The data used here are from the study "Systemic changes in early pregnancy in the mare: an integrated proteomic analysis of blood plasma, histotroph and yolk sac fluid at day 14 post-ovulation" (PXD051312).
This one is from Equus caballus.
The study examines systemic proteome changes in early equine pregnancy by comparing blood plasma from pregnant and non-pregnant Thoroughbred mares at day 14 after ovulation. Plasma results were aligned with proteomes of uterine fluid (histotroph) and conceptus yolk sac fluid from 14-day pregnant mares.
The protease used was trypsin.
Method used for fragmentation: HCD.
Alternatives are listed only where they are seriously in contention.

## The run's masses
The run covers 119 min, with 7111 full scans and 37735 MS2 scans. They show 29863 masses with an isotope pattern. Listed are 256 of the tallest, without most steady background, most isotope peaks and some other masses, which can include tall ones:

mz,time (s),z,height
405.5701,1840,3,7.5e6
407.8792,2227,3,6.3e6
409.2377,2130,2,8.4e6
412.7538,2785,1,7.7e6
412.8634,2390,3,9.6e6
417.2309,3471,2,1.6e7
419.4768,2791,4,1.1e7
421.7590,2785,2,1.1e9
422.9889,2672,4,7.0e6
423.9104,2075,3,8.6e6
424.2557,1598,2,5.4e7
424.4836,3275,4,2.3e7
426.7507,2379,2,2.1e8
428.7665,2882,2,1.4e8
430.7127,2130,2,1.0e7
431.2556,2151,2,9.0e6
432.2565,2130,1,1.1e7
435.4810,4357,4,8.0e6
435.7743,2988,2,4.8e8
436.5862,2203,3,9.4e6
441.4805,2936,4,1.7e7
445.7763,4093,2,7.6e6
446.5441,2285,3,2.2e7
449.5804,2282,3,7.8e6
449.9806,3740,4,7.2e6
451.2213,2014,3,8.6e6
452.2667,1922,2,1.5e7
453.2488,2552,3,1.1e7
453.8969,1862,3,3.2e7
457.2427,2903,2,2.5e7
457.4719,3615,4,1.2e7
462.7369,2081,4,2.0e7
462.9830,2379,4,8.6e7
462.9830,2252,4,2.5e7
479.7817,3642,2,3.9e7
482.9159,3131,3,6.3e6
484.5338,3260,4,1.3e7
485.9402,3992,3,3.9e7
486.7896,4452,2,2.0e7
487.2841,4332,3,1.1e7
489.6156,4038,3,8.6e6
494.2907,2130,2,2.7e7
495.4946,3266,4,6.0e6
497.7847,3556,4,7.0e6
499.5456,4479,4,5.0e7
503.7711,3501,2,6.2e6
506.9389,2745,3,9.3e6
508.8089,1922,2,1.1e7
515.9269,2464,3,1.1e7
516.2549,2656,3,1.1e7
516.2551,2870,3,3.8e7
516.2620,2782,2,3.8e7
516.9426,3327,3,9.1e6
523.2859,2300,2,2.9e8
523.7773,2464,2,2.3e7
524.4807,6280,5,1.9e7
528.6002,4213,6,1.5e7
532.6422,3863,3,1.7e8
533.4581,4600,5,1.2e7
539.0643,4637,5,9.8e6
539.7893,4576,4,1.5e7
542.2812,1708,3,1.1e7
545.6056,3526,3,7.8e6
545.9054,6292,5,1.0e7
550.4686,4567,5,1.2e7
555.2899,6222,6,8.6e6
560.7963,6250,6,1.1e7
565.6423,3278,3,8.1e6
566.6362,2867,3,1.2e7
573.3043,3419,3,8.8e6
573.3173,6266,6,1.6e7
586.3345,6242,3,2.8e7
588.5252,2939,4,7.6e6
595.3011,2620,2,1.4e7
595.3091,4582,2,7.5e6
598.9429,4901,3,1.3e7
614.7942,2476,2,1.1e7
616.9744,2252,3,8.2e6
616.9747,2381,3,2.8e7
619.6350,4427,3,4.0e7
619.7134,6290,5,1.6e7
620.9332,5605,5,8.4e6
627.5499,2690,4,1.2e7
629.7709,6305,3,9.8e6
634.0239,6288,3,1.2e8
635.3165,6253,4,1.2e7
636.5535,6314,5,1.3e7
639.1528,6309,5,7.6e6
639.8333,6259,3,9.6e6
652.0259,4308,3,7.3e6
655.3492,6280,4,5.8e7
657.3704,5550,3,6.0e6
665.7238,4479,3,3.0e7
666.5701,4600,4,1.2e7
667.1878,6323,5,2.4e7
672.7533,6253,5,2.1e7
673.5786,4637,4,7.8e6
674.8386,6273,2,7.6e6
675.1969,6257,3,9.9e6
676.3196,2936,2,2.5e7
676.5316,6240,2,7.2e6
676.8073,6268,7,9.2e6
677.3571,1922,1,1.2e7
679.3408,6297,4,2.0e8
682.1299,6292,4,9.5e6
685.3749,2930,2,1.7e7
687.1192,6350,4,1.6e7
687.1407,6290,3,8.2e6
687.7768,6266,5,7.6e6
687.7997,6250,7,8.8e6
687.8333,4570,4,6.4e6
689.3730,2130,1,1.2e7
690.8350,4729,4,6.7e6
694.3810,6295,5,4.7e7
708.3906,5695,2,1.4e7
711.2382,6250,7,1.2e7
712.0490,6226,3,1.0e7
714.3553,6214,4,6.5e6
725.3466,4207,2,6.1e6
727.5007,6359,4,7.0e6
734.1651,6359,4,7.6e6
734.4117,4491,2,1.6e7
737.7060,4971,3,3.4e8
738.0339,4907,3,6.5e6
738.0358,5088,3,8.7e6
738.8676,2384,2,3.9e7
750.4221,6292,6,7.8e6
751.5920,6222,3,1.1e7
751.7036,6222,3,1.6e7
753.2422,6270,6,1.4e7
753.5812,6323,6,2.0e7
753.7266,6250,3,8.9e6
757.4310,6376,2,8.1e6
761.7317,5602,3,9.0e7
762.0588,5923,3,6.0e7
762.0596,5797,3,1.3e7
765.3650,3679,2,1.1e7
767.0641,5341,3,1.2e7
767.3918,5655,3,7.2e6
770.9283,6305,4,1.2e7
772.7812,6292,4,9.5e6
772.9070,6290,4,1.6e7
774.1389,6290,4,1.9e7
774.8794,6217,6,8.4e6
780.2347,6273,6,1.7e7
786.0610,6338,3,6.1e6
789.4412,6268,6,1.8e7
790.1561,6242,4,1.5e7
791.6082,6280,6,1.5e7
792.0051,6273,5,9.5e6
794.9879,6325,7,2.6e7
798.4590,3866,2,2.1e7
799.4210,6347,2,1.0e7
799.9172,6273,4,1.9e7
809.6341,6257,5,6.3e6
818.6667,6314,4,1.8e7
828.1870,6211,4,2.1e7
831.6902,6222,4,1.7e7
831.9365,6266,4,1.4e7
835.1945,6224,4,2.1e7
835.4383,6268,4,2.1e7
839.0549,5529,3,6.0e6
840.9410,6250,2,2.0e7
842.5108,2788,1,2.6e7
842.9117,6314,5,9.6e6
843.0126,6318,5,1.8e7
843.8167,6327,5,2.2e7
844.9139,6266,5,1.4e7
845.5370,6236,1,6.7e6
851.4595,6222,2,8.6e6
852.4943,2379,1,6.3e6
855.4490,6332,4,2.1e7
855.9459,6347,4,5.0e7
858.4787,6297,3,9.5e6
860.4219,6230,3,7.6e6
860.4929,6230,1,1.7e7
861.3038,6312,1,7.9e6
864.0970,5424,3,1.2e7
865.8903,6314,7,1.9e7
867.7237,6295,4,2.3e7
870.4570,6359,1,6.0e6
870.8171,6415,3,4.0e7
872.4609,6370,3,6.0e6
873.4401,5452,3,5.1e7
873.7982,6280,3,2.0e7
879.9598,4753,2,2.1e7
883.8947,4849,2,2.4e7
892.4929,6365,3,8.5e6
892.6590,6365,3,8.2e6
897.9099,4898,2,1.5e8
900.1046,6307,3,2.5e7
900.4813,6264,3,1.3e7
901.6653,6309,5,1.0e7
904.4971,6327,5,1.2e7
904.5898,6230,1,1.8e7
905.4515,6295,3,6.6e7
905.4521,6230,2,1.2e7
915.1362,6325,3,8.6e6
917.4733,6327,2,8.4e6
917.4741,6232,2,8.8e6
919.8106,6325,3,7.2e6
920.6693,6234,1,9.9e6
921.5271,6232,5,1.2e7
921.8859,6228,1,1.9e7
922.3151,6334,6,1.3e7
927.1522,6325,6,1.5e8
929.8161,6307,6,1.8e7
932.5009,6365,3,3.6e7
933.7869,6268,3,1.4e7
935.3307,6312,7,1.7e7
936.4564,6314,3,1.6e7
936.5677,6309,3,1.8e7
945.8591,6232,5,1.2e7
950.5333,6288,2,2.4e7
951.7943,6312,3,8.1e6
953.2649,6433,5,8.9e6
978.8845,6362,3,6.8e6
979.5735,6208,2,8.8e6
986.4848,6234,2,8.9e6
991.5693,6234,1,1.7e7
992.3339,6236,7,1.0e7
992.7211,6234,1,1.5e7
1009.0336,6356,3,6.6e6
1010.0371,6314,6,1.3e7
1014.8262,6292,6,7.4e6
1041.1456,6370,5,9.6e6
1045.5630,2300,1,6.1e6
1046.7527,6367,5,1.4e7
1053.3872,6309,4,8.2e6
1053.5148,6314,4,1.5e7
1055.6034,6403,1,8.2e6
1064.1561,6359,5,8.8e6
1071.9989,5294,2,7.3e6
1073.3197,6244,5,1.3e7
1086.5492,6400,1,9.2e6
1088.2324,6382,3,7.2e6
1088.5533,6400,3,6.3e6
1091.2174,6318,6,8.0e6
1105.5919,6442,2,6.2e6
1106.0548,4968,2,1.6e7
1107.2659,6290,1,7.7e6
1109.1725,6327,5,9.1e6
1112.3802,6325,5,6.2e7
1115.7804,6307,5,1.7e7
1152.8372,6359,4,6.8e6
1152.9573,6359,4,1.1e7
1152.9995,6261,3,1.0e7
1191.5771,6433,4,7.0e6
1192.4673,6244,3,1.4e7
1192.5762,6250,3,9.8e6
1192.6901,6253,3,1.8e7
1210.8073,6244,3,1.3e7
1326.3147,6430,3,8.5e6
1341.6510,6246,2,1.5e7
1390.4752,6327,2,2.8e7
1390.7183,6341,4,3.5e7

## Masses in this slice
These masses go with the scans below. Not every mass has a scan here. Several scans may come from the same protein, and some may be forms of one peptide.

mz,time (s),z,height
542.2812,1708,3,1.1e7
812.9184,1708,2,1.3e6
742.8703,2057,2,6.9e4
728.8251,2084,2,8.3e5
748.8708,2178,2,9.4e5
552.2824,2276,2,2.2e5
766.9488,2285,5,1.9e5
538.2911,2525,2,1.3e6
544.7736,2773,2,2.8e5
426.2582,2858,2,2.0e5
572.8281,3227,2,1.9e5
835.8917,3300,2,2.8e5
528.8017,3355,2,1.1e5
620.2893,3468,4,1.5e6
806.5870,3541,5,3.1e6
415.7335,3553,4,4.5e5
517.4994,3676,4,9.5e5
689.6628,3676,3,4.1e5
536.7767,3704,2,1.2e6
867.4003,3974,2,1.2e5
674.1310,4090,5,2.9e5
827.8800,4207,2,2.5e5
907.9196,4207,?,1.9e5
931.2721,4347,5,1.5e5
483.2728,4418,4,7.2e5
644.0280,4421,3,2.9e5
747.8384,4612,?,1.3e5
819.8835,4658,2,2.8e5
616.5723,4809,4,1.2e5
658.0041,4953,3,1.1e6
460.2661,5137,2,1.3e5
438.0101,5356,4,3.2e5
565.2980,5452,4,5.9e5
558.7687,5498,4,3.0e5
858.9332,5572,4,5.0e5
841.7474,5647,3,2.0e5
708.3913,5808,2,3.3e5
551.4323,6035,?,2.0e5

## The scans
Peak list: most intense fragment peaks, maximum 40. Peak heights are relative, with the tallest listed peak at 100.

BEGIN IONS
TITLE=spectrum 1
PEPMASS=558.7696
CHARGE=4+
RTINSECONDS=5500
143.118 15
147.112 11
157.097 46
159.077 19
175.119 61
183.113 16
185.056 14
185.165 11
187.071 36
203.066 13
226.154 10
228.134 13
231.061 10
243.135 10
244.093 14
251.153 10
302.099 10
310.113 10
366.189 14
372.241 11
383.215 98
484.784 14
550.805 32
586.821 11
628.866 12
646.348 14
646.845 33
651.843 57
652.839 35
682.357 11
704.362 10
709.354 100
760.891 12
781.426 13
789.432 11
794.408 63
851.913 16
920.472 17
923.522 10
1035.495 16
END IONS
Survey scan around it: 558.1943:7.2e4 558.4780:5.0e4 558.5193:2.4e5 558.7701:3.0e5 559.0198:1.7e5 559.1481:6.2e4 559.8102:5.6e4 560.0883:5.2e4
Match: unknown

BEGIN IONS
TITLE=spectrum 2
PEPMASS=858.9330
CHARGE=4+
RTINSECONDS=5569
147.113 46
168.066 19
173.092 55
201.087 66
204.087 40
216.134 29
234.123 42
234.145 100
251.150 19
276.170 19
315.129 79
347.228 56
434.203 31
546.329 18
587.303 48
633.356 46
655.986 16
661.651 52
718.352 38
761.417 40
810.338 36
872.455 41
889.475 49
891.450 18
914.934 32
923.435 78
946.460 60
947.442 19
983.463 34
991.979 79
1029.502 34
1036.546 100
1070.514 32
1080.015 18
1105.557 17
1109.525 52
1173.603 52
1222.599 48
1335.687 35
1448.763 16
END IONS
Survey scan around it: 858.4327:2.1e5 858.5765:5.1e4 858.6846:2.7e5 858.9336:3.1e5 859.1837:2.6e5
Match: AENFKQVEYLLIHGTADDNVHFQQSAQLSK isolated at M+2
Confidence: confident
Peak labels:
147.11: y1
234.15: y2
347.23: y3
546.33: y5
633.36: y6
761.42: y7
889.48: y8
1036.55: y9
1173.60: y10
587.30: y10(2+)
923.44: y17(2+)
991.98: y18(2+)
661.65: y18(3+)
201.09: b2
315.13: b3
718.35: b6
946.46: b8
1109.53: b9
1222.60: b10
1335.69: b11
1448.76: b12
872.46: b15(2+)
1080.02: b19(2+)
216.13: y2-H2O
914.93: y17-NH3(2+)
983.46: y18-NH3(2+)
173.09: a2
251.15: int. IH
276.17: int. FK

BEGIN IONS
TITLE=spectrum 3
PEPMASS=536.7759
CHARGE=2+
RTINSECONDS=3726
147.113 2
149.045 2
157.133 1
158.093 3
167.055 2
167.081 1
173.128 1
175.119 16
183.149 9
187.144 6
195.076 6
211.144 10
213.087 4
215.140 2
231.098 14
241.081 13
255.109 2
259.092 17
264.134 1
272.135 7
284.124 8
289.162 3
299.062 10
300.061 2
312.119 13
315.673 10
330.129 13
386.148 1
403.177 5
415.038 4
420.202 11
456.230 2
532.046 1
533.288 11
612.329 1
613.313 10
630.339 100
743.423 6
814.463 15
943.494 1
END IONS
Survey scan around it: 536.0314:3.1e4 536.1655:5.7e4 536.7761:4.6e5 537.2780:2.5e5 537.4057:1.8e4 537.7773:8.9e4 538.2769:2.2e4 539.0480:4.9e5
Match: EEALPLMNR
Confidence: confident
Peak labels:
175.12: y1
289.16: y2
420.20: y3
533.29: y4
630.34: y5
315.67: y5(2+)
743.42: y6
814.46: y7
943.49: y8
259.09: b2
330.13: b3
158.09: y1-NH3
272.14: y2-NH3
403.18: y3-NH3
613.31: y5-NH3
241.08: b2-H2O
312.12: b3-H2O
231.10: a2
183.15: int. LP-CO
211.14: int. LP
456.23: int. PLMN

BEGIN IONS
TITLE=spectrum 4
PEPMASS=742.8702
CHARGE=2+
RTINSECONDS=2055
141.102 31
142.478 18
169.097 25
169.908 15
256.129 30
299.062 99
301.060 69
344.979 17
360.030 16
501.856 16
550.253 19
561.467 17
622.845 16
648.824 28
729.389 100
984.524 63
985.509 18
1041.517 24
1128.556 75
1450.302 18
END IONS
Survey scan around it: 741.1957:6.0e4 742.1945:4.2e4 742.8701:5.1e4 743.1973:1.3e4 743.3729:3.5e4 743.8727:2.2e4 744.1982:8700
Match: TSPASGPGTPTGTPTR
Confidence: probable
Peak labels:
729.39: y7
984.52: y10
1041.52: y11
1128.56: y12
648.82: y14(2+)
141.10: int. PA-CO
169.10: int. PA
256.13: int. SPA

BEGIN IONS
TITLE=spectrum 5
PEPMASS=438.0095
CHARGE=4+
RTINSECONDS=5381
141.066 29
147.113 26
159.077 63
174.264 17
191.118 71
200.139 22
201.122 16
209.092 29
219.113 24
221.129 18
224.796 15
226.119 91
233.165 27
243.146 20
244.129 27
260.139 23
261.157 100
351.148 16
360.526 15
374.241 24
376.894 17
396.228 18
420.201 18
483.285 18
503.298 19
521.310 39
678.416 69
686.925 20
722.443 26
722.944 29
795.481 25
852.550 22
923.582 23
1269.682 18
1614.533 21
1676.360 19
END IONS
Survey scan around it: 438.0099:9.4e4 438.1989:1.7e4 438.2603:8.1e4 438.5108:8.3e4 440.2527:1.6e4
Match: GTFANIRLLNKFLNK
Confidence: confident
Peak labels:
147.11: y1
261.16: y2
374.24: y3
521.31: y4
686.93: y11(2+)
722.44: y12(2+)
159.08: b2
243.15: y2-H2O
244.13: y2-NH3
503.30: y4-H2O
678.42: y11-NH3(2+)
141.07: b2-H2O
722.94: y12(2+) isotope

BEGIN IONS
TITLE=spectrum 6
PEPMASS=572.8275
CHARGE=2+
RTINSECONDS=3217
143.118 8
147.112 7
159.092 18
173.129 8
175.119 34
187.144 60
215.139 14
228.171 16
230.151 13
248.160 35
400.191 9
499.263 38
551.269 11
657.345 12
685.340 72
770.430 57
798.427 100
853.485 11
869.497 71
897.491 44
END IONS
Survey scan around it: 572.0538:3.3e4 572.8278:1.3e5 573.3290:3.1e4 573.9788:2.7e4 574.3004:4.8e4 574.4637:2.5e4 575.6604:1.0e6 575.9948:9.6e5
Match: RNEVWLVKT
Confidence: confident
Peak labels:
248.16: y2
400.19: b3
499.26: b4
685.34: b5
798.43: b6
897.49: b7
230.15: y2-H2O
657.35: a5
770.43: a6
869.50: a7
228.17: int. VK
159.09: immonium W

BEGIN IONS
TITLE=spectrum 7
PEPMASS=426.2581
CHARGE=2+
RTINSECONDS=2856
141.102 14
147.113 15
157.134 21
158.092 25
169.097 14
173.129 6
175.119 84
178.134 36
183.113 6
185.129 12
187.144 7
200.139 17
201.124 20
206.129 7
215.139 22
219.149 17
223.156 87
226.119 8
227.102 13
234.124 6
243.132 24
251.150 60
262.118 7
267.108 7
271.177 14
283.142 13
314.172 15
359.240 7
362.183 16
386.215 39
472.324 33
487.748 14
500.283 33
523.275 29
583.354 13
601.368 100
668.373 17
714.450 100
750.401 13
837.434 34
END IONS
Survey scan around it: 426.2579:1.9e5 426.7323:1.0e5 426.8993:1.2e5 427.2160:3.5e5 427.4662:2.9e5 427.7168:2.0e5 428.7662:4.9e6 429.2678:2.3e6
Match: HLEAILR
Confidence: confident
Peak labels:
175.12: y1
472.32: y4
601.37: y5
714.45: y6
251.15: b2
226.12: b4(2+)
158.09: y1-NH3
271.18: y2-NH3
583.35: y5-H2O
362.18: b3-H2O
223.16: a2
157.13: int. AI-CO
185.13: int. AI
215.14: int. LE-CO
243.13: int. LE
314.17: int. LEA

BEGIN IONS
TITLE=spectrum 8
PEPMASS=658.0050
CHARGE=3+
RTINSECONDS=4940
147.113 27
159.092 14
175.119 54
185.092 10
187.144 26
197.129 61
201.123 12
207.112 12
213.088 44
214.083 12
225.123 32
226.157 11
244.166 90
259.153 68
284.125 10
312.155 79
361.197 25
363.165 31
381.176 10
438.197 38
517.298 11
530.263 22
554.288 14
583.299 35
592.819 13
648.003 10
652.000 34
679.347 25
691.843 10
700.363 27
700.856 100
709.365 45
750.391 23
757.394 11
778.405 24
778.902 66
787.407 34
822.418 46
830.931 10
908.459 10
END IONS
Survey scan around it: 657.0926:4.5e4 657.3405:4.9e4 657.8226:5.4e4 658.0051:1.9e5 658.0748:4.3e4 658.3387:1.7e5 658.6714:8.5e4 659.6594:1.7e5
Match: (pyro)-QLSSGVSEIRQTADRWR
Confidence: probable
Peak labels:
175.12: y1
361.20: y2
517.30: y3
259.15: y3(2+)
709.37: y11(2+)
787.41: y13(2+)
830.93: y14(2+)
554.29: y14(3+)
583.30: y15(3+)
225.12: b2
312.16: b3
592.82: y9-NH3(2+)
700.36: y11-H2O(2+)
700.86: y11-NH3(2+)
750.39: y12-NH3(2+)
778.41: y13-H2O(2+)
778.90: y13-NH3(2+)
822.42: y14-NH3(2+)
207.11: b2-H2O
381.18: b4-H2O
438.20: b5-H2O
197.13: a2
652.00: precursor-H2O(3+)
201.12: int. LS
159.09: immonium W

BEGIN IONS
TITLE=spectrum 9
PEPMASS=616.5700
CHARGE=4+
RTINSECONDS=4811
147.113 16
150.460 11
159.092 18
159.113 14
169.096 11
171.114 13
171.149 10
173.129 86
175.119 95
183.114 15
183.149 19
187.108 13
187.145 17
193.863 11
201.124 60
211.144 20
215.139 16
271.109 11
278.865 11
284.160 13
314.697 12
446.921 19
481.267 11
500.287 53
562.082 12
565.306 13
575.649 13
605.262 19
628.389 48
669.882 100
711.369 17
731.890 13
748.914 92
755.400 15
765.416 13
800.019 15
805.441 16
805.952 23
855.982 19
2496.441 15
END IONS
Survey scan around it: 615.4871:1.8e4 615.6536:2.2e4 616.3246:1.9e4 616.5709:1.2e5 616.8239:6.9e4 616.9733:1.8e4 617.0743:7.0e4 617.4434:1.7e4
Match: none found

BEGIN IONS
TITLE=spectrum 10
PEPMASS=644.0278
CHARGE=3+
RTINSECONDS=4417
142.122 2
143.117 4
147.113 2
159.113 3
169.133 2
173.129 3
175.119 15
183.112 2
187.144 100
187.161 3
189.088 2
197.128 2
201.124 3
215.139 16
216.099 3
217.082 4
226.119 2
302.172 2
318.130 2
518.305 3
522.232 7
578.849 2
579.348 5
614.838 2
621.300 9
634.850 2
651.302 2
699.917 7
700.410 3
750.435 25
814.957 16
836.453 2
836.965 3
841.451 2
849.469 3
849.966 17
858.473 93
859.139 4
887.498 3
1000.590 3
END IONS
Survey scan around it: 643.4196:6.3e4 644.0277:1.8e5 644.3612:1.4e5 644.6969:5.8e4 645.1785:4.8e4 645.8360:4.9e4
Match: TLSETIERLQQLKQSR
Confidence: confident
Peak labels:
175.12: y1
518.31: y4
887.50: y7
1000.59: y8
578.85: y9(2+)
699.92: y11(2+)
750.44: y12(2+)
814.96: y13(2+)
858.47: y14(2+)
215.14: b2
302.17: b3
849.47: y14-H2O(2+)
849.97: y14-NH3(2+)
197.13: b2-H2O
187.14: a2
173.13: int. LS-CO
183.11: int. LS-H2O
189.09: int. SE-CO
201.12: int. LS
216.10: int. QS
217.08: int. SE
318.13: int. SET

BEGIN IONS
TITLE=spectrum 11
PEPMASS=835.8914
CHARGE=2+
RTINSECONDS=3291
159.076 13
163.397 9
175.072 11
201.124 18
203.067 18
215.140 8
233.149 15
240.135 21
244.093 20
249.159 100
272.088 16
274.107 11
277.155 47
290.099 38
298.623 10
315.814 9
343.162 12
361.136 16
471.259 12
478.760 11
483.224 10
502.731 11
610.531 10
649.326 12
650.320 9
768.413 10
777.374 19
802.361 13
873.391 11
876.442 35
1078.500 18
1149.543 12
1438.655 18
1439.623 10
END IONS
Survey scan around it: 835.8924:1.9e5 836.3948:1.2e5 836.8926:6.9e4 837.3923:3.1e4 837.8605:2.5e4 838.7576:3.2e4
Match: LYEKDQVSDASSDLT
Confidence: confident
Peak labels:
233.15: y2
277.16: b2
649.33: b5
777.37: b6
876.44: b7
1078.50: b9
1149.54: b10
1438.66: b13
215.14: y2-H2O
249.16: a2
159.08: int. AS
175.07: int. SS
203.07: int. SD
244.09: int. DQ
272.09: int. SSD-H2O
290.10: int. SSD
343.16: int. DQV
361.14: int. SDAS
471.26: int. KDQV

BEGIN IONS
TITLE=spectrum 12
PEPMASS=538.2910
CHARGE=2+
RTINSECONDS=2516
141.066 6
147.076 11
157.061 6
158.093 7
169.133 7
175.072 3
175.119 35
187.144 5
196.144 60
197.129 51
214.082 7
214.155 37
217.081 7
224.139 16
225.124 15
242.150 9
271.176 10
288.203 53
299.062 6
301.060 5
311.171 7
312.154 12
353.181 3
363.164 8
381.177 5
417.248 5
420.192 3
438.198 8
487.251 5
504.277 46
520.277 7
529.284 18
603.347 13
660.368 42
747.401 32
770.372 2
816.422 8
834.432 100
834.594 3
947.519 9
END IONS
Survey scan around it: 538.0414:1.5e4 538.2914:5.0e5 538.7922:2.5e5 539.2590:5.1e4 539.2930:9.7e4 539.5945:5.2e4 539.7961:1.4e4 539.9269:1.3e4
Match: QLSSGVSEIR
Confidence: confident
Peak labels:
175.12: y1
288.20: y2
417.25: y3
504.28: y4
603.35: y5
660.37: y6
747.40: y7
834.43: y8
947.52: y9
242.15: b2
158.09: y1-NH3
271.18: y2-NH3
487.25: y4-NH3
816.42: y8-H2O
224.14: b2-H2O
225.12: b2-NH3
311.17: b3-H2O
312.15: b3-NH3
770.37: b8-H2O
214.16: a2
529.28: precursor-H2O(2+)
147.08: int. SS-CO
157.06: int. SS-H2O
175.07: int. SS
217.08: int. SE

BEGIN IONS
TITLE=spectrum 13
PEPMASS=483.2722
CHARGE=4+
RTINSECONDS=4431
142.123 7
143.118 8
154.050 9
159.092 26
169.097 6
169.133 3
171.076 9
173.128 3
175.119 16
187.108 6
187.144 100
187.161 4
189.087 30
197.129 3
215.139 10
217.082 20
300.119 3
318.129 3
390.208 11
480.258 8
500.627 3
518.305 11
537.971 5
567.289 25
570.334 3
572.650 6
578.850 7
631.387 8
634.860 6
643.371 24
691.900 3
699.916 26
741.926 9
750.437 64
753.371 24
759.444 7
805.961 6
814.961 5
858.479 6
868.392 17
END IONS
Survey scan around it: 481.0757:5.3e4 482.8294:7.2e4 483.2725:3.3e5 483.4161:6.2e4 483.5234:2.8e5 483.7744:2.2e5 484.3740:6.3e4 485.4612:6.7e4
The same neutral mass as scan 10, at another charge and at about the same time. Recurring here: scan 10's b2, y1, y4, y9(2+), y11(2+), y12(2+), y13(2+) and y14(2+).
Match: TLSETIERLQQLKQSR
Confidence: confident
Peak labels:
175.12: y1
390.21: y3
518.31: y4
631.39: y5
759.44: y6
578.85: y9(2+)
643.37: y10(2+)
699.92: y11(2+)
750.44: y12(2+)
500.63: y12(3+)
814.96: y13(2+)
858.48: y14(2+)
572.65: y14(3+)
215.14: b2
570.33: y9-NH3(2+)
634.86: y10-NH3(2+)
741.93: y12-NH3(2+)
805.96: y13-H2O(2+)
197.13: b2-H2O
187.14: a2
189.09: int. SE-CO
217.08: int. SE
300.12: int. SET-H2O
318.13: int. SET

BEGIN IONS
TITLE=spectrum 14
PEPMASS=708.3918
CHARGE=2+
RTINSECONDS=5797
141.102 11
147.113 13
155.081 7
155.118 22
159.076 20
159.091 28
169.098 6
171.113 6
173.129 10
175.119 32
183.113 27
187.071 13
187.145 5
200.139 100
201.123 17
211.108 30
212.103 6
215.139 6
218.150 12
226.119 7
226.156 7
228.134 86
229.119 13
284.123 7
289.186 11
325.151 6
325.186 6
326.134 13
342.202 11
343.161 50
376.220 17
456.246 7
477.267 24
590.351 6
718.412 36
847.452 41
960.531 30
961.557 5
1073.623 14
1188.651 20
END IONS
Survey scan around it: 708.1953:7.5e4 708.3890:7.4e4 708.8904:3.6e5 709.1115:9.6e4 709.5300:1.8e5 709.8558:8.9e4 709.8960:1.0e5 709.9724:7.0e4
Match: NLDLLEGAITSAAK
Confidence: confident
Peak labels:
147.11: y1
218.15: y2
289.19: y3
376.22: y4
477.27: y5
590.35: y6
718.41: y8
847.45: y9
960.53: y10
1073.62: y11
1188.65: y12
228.13: b2
343.16: b3
456.25: b4
201.12: y2-NH3
211.11: b2-NH3
325.15: b3-H2O
326.13: b3-NH3
200.14: a2
159.08: int. SA
187.07: int. EG
187.15: int. IT-CO
215.14: int. IT
229.12: int. LD
342.20: int. LDL

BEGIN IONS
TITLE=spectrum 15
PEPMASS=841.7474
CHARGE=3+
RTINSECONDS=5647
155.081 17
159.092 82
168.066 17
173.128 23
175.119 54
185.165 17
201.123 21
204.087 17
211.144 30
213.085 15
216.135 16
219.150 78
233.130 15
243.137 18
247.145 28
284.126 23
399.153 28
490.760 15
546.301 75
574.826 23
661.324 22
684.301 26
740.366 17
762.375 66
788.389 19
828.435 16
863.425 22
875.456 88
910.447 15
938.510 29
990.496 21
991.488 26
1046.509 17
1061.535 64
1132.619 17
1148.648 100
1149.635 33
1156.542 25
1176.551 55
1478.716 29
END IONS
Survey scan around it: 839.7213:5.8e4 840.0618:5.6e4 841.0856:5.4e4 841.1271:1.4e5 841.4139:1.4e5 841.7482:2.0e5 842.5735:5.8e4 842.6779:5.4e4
Match: LPGEDWVFVSSKDADLTDAAQTR isolated at M+2
Confidence: probable
Peak labels:
175.12: y1
546.30: y5
661.32: y6
762.38: y7
875.46: y8
990.50: y9
1061.54: y10
1176.55: y11
1478.72: y14
211.14: b2
155.08: int. PG
216.14: int. SK
219.15: int. VF-CO
247.15: int. VF
284.13: int. PGE
399.15: int. PGED
684.30: int. PGEDWV
159.09: immonium W

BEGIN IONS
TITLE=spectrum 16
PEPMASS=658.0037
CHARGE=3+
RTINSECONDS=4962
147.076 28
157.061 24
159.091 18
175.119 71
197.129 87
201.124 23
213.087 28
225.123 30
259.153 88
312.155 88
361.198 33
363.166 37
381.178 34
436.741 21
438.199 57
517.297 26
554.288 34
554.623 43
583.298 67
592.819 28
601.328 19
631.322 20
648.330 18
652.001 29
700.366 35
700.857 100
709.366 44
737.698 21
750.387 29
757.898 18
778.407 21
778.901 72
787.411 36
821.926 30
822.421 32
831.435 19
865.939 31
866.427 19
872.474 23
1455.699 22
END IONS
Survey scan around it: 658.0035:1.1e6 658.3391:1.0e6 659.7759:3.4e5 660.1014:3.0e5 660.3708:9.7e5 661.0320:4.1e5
Same precursor as scan 8 and at about the same time. Shared peaks include that scan's y1, y2, y3, y3(2+), y11(2+), y13(2+), y14(3+) and y15(3+).
Match: (pyro)-QLSSGVSEIRQTADRWR
Confidence: confident
Peak labels:
175.12: y1
361.20: y2
517.30: y3
259.15: y3(2+)
601.33: y9(2+)
709.37: y11(2+)
787.41: y13(2+)
554.29: y14(3+)
583.30: y15(3+)
225.12: b2
312.16: b3
1455.70: b14
592.82: y9-NH3(2+)
700.37: y11-H2O(2+)
700.86: y11-NH3(2+)
750.39: y12-NH3(2+)
778.41: y13-H2O(2+)
778.90: y13-NH3(2+)
821.93: y14-H2O(2+)
822.42: y14-NH3(2+)
865.94: y15-NH3(2+)
381.18: b4-H2O
438.20: b5-H2O
866.43: b9-H2O
197.13: a2
652.00: precursor-H2O(3+)
201.12: int. LS
159.09: immonium W
554.62: y14(3+) isotope

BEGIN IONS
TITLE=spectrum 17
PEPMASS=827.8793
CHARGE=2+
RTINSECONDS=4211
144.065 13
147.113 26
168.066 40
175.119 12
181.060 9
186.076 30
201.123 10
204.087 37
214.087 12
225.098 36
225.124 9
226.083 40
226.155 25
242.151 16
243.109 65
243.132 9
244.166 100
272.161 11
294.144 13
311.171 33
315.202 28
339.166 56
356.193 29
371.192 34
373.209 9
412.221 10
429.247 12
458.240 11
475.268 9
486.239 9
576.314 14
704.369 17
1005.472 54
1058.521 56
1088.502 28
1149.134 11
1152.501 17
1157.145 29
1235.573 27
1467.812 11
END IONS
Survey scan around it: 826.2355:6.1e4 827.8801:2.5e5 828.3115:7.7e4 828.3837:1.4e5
Match: QNLFM(ox)GEDQFNAPK
Confidence: confident
Peak labels:
147.11: y1
244.17: y2
315.20: y3
429.25: y4
576.31: y5
704.37: y6
1005.47: y9
1152.50: y10
243.11: b2
356.19: b3
226.16: y2-H2O
412.22: y4-NH3
1088.50: y10-CH4SO
1235.57: y11-CH4SO
225.10: b2-H2O
226.08: b2-NH3
339.17: b3-NH3
486.24: b4-NH3

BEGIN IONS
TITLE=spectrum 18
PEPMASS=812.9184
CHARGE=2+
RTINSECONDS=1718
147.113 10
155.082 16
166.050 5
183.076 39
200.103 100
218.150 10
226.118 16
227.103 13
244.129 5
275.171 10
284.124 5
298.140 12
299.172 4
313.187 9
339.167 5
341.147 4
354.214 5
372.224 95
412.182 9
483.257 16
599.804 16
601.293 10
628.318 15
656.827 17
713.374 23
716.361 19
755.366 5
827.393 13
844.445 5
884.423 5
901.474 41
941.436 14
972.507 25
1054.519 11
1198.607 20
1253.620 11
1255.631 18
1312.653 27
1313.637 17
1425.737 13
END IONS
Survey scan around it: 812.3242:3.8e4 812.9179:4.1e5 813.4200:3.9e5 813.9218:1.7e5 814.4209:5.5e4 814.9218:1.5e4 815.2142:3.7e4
Match: AQLGGPEAGKSEQPGAK
Confidence: confident
Peak labels:
147.11: y1
218.15: y2
275.17: y3
372.22: y4
716.36: y7
844.45: y8
901.47: y9
972.51: y10
1198.61: y12
599.80: y12(2+)
1255.63: y13
628.32: y13(2+)
1312.65: y14
656.83: y14(2+)
1425.74: y15
713.37: y15(2+)
200.10: b2
313.19: b3
1253.62: b13
354.21: y4-H2O
483.26: y5-NH3
183.08: b2-NH3
155.08: int. GP
226.12: int. QP
227.10: int. PE
284.12: int. GPE
298.14: int. PEA
299.17: int. QLG
341.15: int. GGPE
412.18: int. EQPG

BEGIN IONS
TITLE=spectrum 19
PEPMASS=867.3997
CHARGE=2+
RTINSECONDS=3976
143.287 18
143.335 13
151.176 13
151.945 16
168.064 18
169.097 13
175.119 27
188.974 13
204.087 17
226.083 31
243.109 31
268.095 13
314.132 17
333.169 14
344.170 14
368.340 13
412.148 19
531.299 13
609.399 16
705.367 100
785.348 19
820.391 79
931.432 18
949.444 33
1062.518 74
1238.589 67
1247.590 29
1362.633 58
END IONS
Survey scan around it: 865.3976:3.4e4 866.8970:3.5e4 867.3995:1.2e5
Match: NQQDGQLEDSSGLWR isolated at M+1
Confidence: confident
Peak labels:
175.12: y1
531.30: y4
705.37: y6
820.39: y7
949.44: y8
1062.52: y9
1247.59: y11
1362.63: y12
243.11: b2
344.17: y2-NH3
931.43: y8-H2O
226.08: b2-NH3

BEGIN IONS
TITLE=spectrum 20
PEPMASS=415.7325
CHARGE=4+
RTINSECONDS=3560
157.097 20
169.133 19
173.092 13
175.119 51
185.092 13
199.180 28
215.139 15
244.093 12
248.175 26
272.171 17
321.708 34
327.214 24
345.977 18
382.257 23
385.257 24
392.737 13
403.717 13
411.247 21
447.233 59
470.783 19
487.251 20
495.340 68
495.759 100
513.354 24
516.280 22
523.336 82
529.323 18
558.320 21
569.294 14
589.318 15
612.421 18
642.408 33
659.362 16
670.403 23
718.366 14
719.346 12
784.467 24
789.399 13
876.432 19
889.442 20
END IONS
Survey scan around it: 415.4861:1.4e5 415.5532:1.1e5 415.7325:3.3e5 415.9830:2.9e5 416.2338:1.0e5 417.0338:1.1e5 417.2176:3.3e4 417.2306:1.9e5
Match: LGRPVFPSAEQFRR
Confidence: confident
Peak labels:
175.12: y1
403.72: y6(2+)
447.23: y7(2+)
495.76: y8(2+)
569.29: y9(2+)
516.28: y13(3+)
327.21: b3
523.34: b5
670.40: b6
589.32: y4-NH3
718.37: y5-NH3
789.40: y6-NH3
876.43: y7-NH3
487.25: y8-NH3(2+)
495.34: a5
642.41: a6
157.10: int. PS-CO
185.09: int. PS

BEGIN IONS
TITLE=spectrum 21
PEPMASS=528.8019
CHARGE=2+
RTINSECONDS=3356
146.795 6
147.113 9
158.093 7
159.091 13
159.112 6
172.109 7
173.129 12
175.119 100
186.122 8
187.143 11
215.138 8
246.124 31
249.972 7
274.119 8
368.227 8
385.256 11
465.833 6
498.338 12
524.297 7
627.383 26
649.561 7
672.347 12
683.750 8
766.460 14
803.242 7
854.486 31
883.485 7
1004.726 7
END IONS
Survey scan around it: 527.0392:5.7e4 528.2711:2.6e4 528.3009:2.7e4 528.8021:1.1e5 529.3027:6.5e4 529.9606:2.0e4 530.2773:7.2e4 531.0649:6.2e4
Match: SWRELPLR
Confidence: confident
Peak labels:
175.12: y1
385.26: y3
498.34: y4
627.38: y5
274.12: b2
672.35: b5
158.09: y1-NH3
368.23: y3-NH3
766.46: y6-NH3
246.12: a2
159.09: immonium W

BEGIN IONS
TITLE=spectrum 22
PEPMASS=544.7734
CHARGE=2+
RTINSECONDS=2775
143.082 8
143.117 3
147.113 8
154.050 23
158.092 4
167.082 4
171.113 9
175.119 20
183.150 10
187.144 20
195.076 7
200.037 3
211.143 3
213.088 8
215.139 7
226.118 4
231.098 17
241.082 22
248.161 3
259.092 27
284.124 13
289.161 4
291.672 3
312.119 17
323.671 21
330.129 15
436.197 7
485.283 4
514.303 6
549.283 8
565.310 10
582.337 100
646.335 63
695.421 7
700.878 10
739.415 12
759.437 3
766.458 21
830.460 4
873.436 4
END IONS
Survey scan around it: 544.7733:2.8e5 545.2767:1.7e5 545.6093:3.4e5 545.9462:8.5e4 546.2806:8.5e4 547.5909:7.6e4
Compared with scan 3, this peptide measures about 16.00 Da heavier. The peaks in common include scan 3's b2, b3, y1 and y2. Shifted by that mass, divided by the ion's charge: scan 3's y3 to 436.20, y4 to 549.28, y5 to 646.34, y5(2+) to 323.67, y7 to 830.46.
Match: EEALPLM(ox)NR
Confidence: confident
Peak labels:
175.12: y1
289.16: y2
436.20: y3
549.28: y4
646.34: y5
323.67: y5(2+)
830.46: y7
259.09: b2
330.13: b3
158.09: y1-NH3
485.28: y4-CH4SO
582.34: y5-CH4SO
291.67: y5-CH4SO(2+)
695.42: y6-CH4SO
766.46: y7-CH4SO
241.08: b2-H2O
312.12: b3-H2O
231.10: a2
183.15: int. LP-CO
211.14: int. LP

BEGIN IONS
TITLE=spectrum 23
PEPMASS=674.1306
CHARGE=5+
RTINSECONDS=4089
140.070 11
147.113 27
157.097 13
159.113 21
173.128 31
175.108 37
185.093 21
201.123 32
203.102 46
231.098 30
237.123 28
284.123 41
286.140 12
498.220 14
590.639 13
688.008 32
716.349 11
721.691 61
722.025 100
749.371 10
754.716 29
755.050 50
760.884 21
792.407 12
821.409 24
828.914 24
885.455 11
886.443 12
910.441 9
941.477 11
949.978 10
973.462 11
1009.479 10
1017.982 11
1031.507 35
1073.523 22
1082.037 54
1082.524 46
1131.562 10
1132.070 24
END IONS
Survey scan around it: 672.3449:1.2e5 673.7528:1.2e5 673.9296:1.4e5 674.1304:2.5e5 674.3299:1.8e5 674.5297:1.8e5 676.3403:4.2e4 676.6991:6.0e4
Match: TTTETPADSSLVTYELHSRPEQDRFSQAAK isolated at M+1
Confidence: probable
Peak labels:
147.11: y1
828.91: y14(2+)
885.46: y15(2+)
590.64: y15(3+)
949.98: y16(2+)
1031.51: y17(2+)
688.01: y17(3+)
1082.04: y18(2+)
721.69: y18(3+)
1131.56: y19(2+)
754.72: y19(3+)
792.41: y20(3+)
203.10: b2
201.12: y2-NH3
1073.52: y18-NH3(2+)
185.09: b2-H2O
286.14: b3-H2O
175.11: a2
231.10: int. TE
284.12: int. PAD
722.03: y18(3+) isotope
755.05: y19(3+) isotope
1132.07: y19(2+) isotope

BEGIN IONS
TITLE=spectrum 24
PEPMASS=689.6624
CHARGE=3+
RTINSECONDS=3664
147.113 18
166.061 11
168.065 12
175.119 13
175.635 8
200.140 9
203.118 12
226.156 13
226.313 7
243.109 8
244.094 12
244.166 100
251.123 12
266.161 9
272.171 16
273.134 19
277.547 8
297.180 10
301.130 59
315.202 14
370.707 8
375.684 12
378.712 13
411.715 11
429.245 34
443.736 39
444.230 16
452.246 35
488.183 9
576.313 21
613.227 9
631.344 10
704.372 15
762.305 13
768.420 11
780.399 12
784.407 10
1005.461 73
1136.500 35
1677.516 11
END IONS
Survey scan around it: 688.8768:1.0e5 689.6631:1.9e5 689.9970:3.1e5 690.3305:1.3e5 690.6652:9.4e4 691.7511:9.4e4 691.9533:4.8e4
Against scan 17, the neutral mass is about 412.22 Da heavier. Recurring here: that scan's y1, y2, y3, y4, y5, y6 and y9.
Match: YHKQNLFMGEDQFNAPK
Confidence: confident
Peak labels:
147.11: y1
244.17: y2
315.20: y3
429.25: y4
576.31: y5
704.37: y6
1005.46: y9
1136.50: y10
301.13: b2
784.41: b6
226.16: y2-H2O
273.13: a2
243.11: int. QN
244.09: int. DQ
266.16: int. HK

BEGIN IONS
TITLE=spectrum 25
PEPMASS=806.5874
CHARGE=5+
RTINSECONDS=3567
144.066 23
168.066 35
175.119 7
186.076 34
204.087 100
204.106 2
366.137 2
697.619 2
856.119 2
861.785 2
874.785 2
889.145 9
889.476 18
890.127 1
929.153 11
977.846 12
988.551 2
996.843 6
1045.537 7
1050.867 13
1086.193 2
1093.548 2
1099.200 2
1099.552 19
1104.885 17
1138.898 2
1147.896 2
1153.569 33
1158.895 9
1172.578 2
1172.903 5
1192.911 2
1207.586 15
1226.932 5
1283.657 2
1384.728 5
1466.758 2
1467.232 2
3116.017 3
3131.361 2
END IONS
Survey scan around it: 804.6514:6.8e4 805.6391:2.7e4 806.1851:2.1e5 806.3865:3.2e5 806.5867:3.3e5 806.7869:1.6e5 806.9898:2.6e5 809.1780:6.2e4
Match: unidentified

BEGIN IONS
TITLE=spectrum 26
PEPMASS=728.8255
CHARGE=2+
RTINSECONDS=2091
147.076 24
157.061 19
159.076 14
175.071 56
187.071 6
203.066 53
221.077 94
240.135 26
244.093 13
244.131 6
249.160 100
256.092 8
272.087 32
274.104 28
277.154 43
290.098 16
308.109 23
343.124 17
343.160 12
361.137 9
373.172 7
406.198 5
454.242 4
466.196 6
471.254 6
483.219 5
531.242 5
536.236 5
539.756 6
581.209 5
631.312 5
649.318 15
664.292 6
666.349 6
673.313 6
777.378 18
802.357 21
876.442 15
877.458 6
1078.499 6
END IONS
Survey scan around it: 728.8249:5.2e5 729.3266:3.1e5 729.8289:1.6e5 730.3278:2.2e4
Relative to scan 11, the neutral mass is about 214.13 Da lighter. Shared peaks include scan 11's b2, b5, b6, b7 and b9.
Match: LYEKDQVSDASSD
Confidence: confident
Peak labels:
221.08: y2
308.11: y3
581.21: y6
277.15: b2
406.20: b3
649.32: b5
777.38: b6
876.44: b7
1078.50: b9
539.76: b9(2+)
203.07: y2-H2O
290.10: y3-H2O
361.14: y4-H2O
631.31: b5-H2O
531.24: b9-NH3(2+)
249.16: a2
147.08: int. SS-CO
157.06: int. SS-H2O
159.08: int. AS
175.07: int. SS
187.07: int. DA
244.09: int. DQ
244.13: int. KD
256.09: int. SDA-H2O
274.10: int. SDA
343.16: int. DQV
373.17: int. EKD
471.25: int. KDQV
536.24: int. YEKD

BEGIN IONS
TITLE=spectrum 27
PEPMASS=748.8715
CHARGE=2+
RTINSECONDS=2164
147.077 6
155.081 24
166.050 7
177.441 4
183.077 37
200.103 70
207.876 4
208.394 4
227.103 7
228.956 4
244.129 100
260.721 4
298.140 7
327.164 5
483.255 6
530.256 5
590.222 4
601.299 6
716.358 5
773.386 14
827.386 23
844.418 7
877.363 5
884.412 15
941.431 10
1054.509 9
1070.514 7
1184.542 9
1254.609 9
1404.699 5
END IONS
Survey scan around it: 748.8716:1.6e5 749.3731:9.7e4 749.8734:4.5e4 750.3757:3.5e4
Against scan 18, the neutral mass is about 128.09 Da lighter. The peaks in common include scan 18's b2. Shifted by that mass: scan 18's y3 to 147.08 (y2 here), y4 to 244.13 (y3 here), y8 to 716.36 (y7 here), y9 to 773.39 (y8 here), y10 to 844.42 (y9 here).
Match: AQLGGPEAGKSEQPGA
Confidence: confident
Peak labels:
147.08: y2
244.13: y3
716.36: y7
773.39: y8
844.42: y9
1070.51: y11
200.10: b2
827.39: y9-NH3
183.08: b2-NH3
155.08: int. GP
227.10: int. PE
298.14: int. PEA
483.26: int. PEAGK

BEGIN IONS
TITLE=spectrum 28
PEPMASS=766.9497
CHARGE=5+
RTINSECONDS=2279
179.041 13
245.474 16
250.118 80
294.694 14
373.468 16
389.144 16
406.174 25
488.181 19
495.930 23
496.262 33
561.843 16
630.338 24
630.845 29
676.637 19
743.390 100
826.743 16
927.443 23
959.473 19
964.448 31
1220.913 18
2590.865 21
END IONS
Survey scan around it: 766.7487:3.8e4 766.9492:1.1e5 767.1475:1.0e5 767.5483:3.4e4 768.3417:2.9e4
Match: none found

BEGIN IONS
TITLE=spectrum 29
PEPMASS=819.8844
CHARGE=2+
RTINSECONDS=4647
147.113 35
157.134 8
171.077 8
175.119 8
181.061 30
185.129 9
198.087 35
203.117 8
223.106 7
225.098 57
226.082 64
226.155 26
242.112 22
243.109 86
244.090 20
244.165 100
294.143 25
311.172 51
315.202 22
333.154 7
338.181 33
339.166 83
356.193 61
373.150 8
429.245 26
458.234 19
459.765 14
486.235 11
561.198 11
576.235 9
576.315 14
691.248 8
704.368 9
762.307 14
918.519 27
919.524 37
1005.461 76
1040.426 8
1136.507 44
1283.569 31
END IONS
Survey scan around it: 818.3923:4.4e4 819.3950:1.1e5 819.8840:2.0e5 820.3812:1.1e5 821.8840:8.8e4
Relative to scan 17, this peptide measures about 15.99 Da lighter. Shared peaks include scan 17's b3, y1, y2, y3, y4, y5, y6 and y9. Moved by the same mass: that scan's y10 to 1136.51.
Match: QNLFMGEDQFNAPK
Confidence: confident
Peak labels:
147.11: y1
244.17: y2
315.20: y3
429.25: y4
576.32: y5
704.37: y6
1005.46: y9
1136.51: y10
1283.57: y11
243.11: b2
356.19: b3
226.16: y2-H2O
225.10: b2-H2O
226.08: b2-NH3
338.18: b3-H2O
339.17: b3-NH3
486.24: b4-NH3
244.09: int. DQ
333.15: int. FNA

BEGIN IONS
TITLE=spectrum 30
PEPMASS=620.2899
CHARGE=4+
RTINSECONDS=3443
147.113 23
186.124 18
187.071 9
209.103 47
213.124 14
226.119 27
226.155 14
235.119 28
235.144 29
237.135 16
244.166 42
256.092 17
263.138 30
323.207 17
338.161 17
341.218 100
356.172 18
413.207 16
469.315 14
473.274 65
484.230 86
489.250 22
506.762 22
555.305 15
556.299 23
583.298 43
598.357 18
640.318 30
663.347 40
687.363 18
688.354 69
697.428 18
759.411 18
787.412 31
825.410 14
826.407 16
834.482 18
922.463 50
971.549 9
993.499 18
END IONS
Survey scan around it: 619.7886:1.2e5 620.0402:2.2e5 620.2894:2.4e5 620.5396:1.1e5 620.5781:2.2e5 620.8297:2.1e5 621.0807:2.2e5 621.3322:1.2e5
Match: no peptide assigned

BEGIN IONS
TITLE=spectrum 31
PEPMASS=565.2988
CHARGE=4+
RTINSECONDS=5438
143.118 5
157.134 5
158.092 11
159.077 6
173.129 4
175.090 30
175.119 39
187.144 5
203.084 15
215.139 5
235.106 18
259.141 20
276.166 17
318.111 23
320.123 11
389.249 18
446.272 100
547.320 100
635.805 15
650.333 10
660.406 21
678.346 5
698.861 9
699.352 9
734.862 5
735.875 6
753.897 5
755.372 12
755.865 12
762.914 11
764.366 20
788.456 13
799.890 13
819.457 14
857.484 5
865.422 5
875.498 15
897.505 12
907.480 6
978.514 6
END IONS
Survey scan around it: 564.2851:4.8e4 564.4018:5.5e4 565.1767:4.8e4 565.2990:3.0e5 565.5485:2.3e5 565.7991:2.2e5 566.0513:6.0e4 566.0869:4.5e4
Match: MADFGVLHRNELSGALTGLTR
Confidence: confident
Peak labels:
175.12: y1
276.17: y2
389.25: y3
446.27: y4
547.32: y5
660.41: y6
788.46: y8
875.50: y9
762.91: y14(2+)
819.46: y15(2+)
897.51: y17(2+)
203.08: b2
318.11: b3
635.81: b11(2+)
764.37: b14(2+)
799.89: b15(2+)
158.09: y1-NH3
259.14: y2-NH3
857.48: y9-H2O
755.37: b14-H2O(2+)
755.87: b14-NH3(2+)
175.09: a2
159.08: int. TG
187.14: int. LT-CO
215.14: int. LT
320.12: int. DFG

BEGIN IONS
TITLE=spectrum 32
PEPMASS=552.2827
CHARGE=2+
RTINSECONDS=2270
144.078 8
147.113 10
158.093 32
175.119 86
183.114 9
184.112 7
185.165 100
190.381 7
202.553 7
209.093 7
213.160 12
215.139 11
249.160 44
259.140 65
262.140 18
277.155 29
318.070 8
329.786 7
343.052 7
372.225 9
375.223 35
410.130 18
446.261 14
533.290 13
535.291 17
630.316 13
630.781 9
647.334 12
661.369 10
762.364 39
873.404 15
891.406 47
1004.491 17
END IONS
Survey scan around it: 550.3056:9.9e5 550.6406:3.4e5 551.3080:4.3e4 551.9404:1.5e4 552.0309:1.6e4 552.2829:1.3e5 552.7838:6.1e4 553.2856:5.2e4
Match: VLEDNSALDK
Confidence: confident
Peak labels:
147.11: y1
262.14: y2
375.22: y3
446.26: y4
533.29: y5
647.33: y6
762.36: y7
891.41: y8
1004.49: y9
213.16: b2
630.32: y6-NH3
873.40: y8-H2O
185.17: a2

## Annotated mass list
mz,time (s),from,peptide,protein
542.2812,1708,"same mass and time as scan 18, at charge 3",AQLGGPEAGKSEQPGAK,HSPB1
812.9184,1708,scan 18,AQLGGPEAGKSEQPGAK,HSPB1
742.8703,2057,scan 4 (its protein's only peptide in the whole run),TSPASGPGTPTGTPTR,TBC1D10B (rests on one peptide)
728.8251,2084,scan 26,LYEKDQVSDASSD,VNN1
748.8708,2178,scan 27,AQLGGPEAGKSEQPGA,HSPB1
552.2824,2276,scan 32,VLEDNSALDK,DPP4
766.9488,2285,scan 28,unlabelled,-
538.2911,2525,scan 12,QLSSGVSEIR,HSPB1
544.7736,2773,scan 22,EEALPLM(ox)NR,VNN1
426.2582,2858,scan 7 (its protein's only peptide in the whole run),HLEAILR,HEATR1 (rests on one peptide)
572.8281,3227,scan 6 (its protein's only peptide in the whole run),RNEVWLVKT,HEBP1 (rests on one peptide)
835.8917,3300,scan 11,LYEKDQVSDASSDLT,VNN1
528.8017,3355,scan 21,SWRELPLR,TARS1
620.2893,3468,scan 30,unlabelled,-
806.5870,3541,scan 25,unlabelled,-
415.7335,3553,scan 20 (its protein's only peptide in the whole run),LGRPVFPSAEQFRR,IDUA (rests on one peptide)
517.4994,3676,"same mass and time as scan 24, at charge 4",YHKQNLFMGEDQFNAPK,VNN1
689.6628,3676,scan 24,YHKQNLFMGEDQFNAPK,VNN1
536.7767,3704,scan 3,EEALPLMNR,VNN1
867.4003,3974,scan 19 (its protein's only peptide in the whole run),NQQDGQLEDSSGLWR isolated at M+1,GMPPA (rests on one peptide)
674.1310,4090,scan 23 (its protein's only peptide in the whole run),TTTETPADSSLVTYELHSRPEQDRFSQAAK isolated at M+1,DCTN2 (rests on one peptide)
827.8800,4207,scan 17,QNLFM(ox)GEDQFNAPK,VNN1
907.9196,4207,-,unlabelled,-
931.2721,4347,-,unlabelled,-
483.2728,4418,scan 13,TLSETIERLQQLKQSR,TARS1
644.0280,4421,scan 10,TLSETIERLQQLKQSR,TARS1
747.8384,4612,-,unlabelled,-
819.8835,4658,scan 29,QNLFMGEDQFNAPK,VNN1
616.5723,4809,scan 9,unlabelled,-
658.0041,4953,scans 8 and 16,(pyro)-QLSSGVSEIRQTADRWR,HSPB1
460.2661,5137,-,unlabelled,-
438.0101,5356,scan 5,GTFANIRLLNKFLNK,ACO1
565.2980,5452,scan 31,MADFGVLHRNELSGALTGLTR,TARS1
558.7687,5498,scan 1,unlabelled,-
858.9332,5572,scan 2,AENFKQVEYLLIHGTADDNVHFQQSAQLSK isolated at M+2,DPP4
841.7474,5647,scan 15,LPGEDWVFVSSKDADLTDAAQTR isolated at M+2,GFUS
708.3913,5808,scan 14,NLDLLEGAITSAAK,VNN1
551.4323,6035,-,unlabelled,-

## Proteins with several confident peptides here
- Scans 2 and 32: 2 peptides of Dipeptidyl peptidase 4 (DPP4, A0A3Q2I3I7). These scans cover residues 509-518 and 708-737 of its 782 residues.
- Scans 3, 11, 14, 17, 22, 24, 26 and 29: 6 peptides of Pantetheinase (VNN1, F6Z129). These scans cover residues 48-70, 177-193 and 480-494 of its 516 residues.
- Scans 8, 12, 16, 18 and 27: 4 peptides of Heat shock protein beta-1 (HSPB1, A0A3Q2GTN6). These scans cover residues 84-100 and 173-189 of its 189 residues.
- Scans 10, 13, 21 and 31: 3 peptides of threonine--tRNA ligase (TARS1, A0A9L0SZP2). These scans cover residues 409-437 and 683-698 of its 706 residues.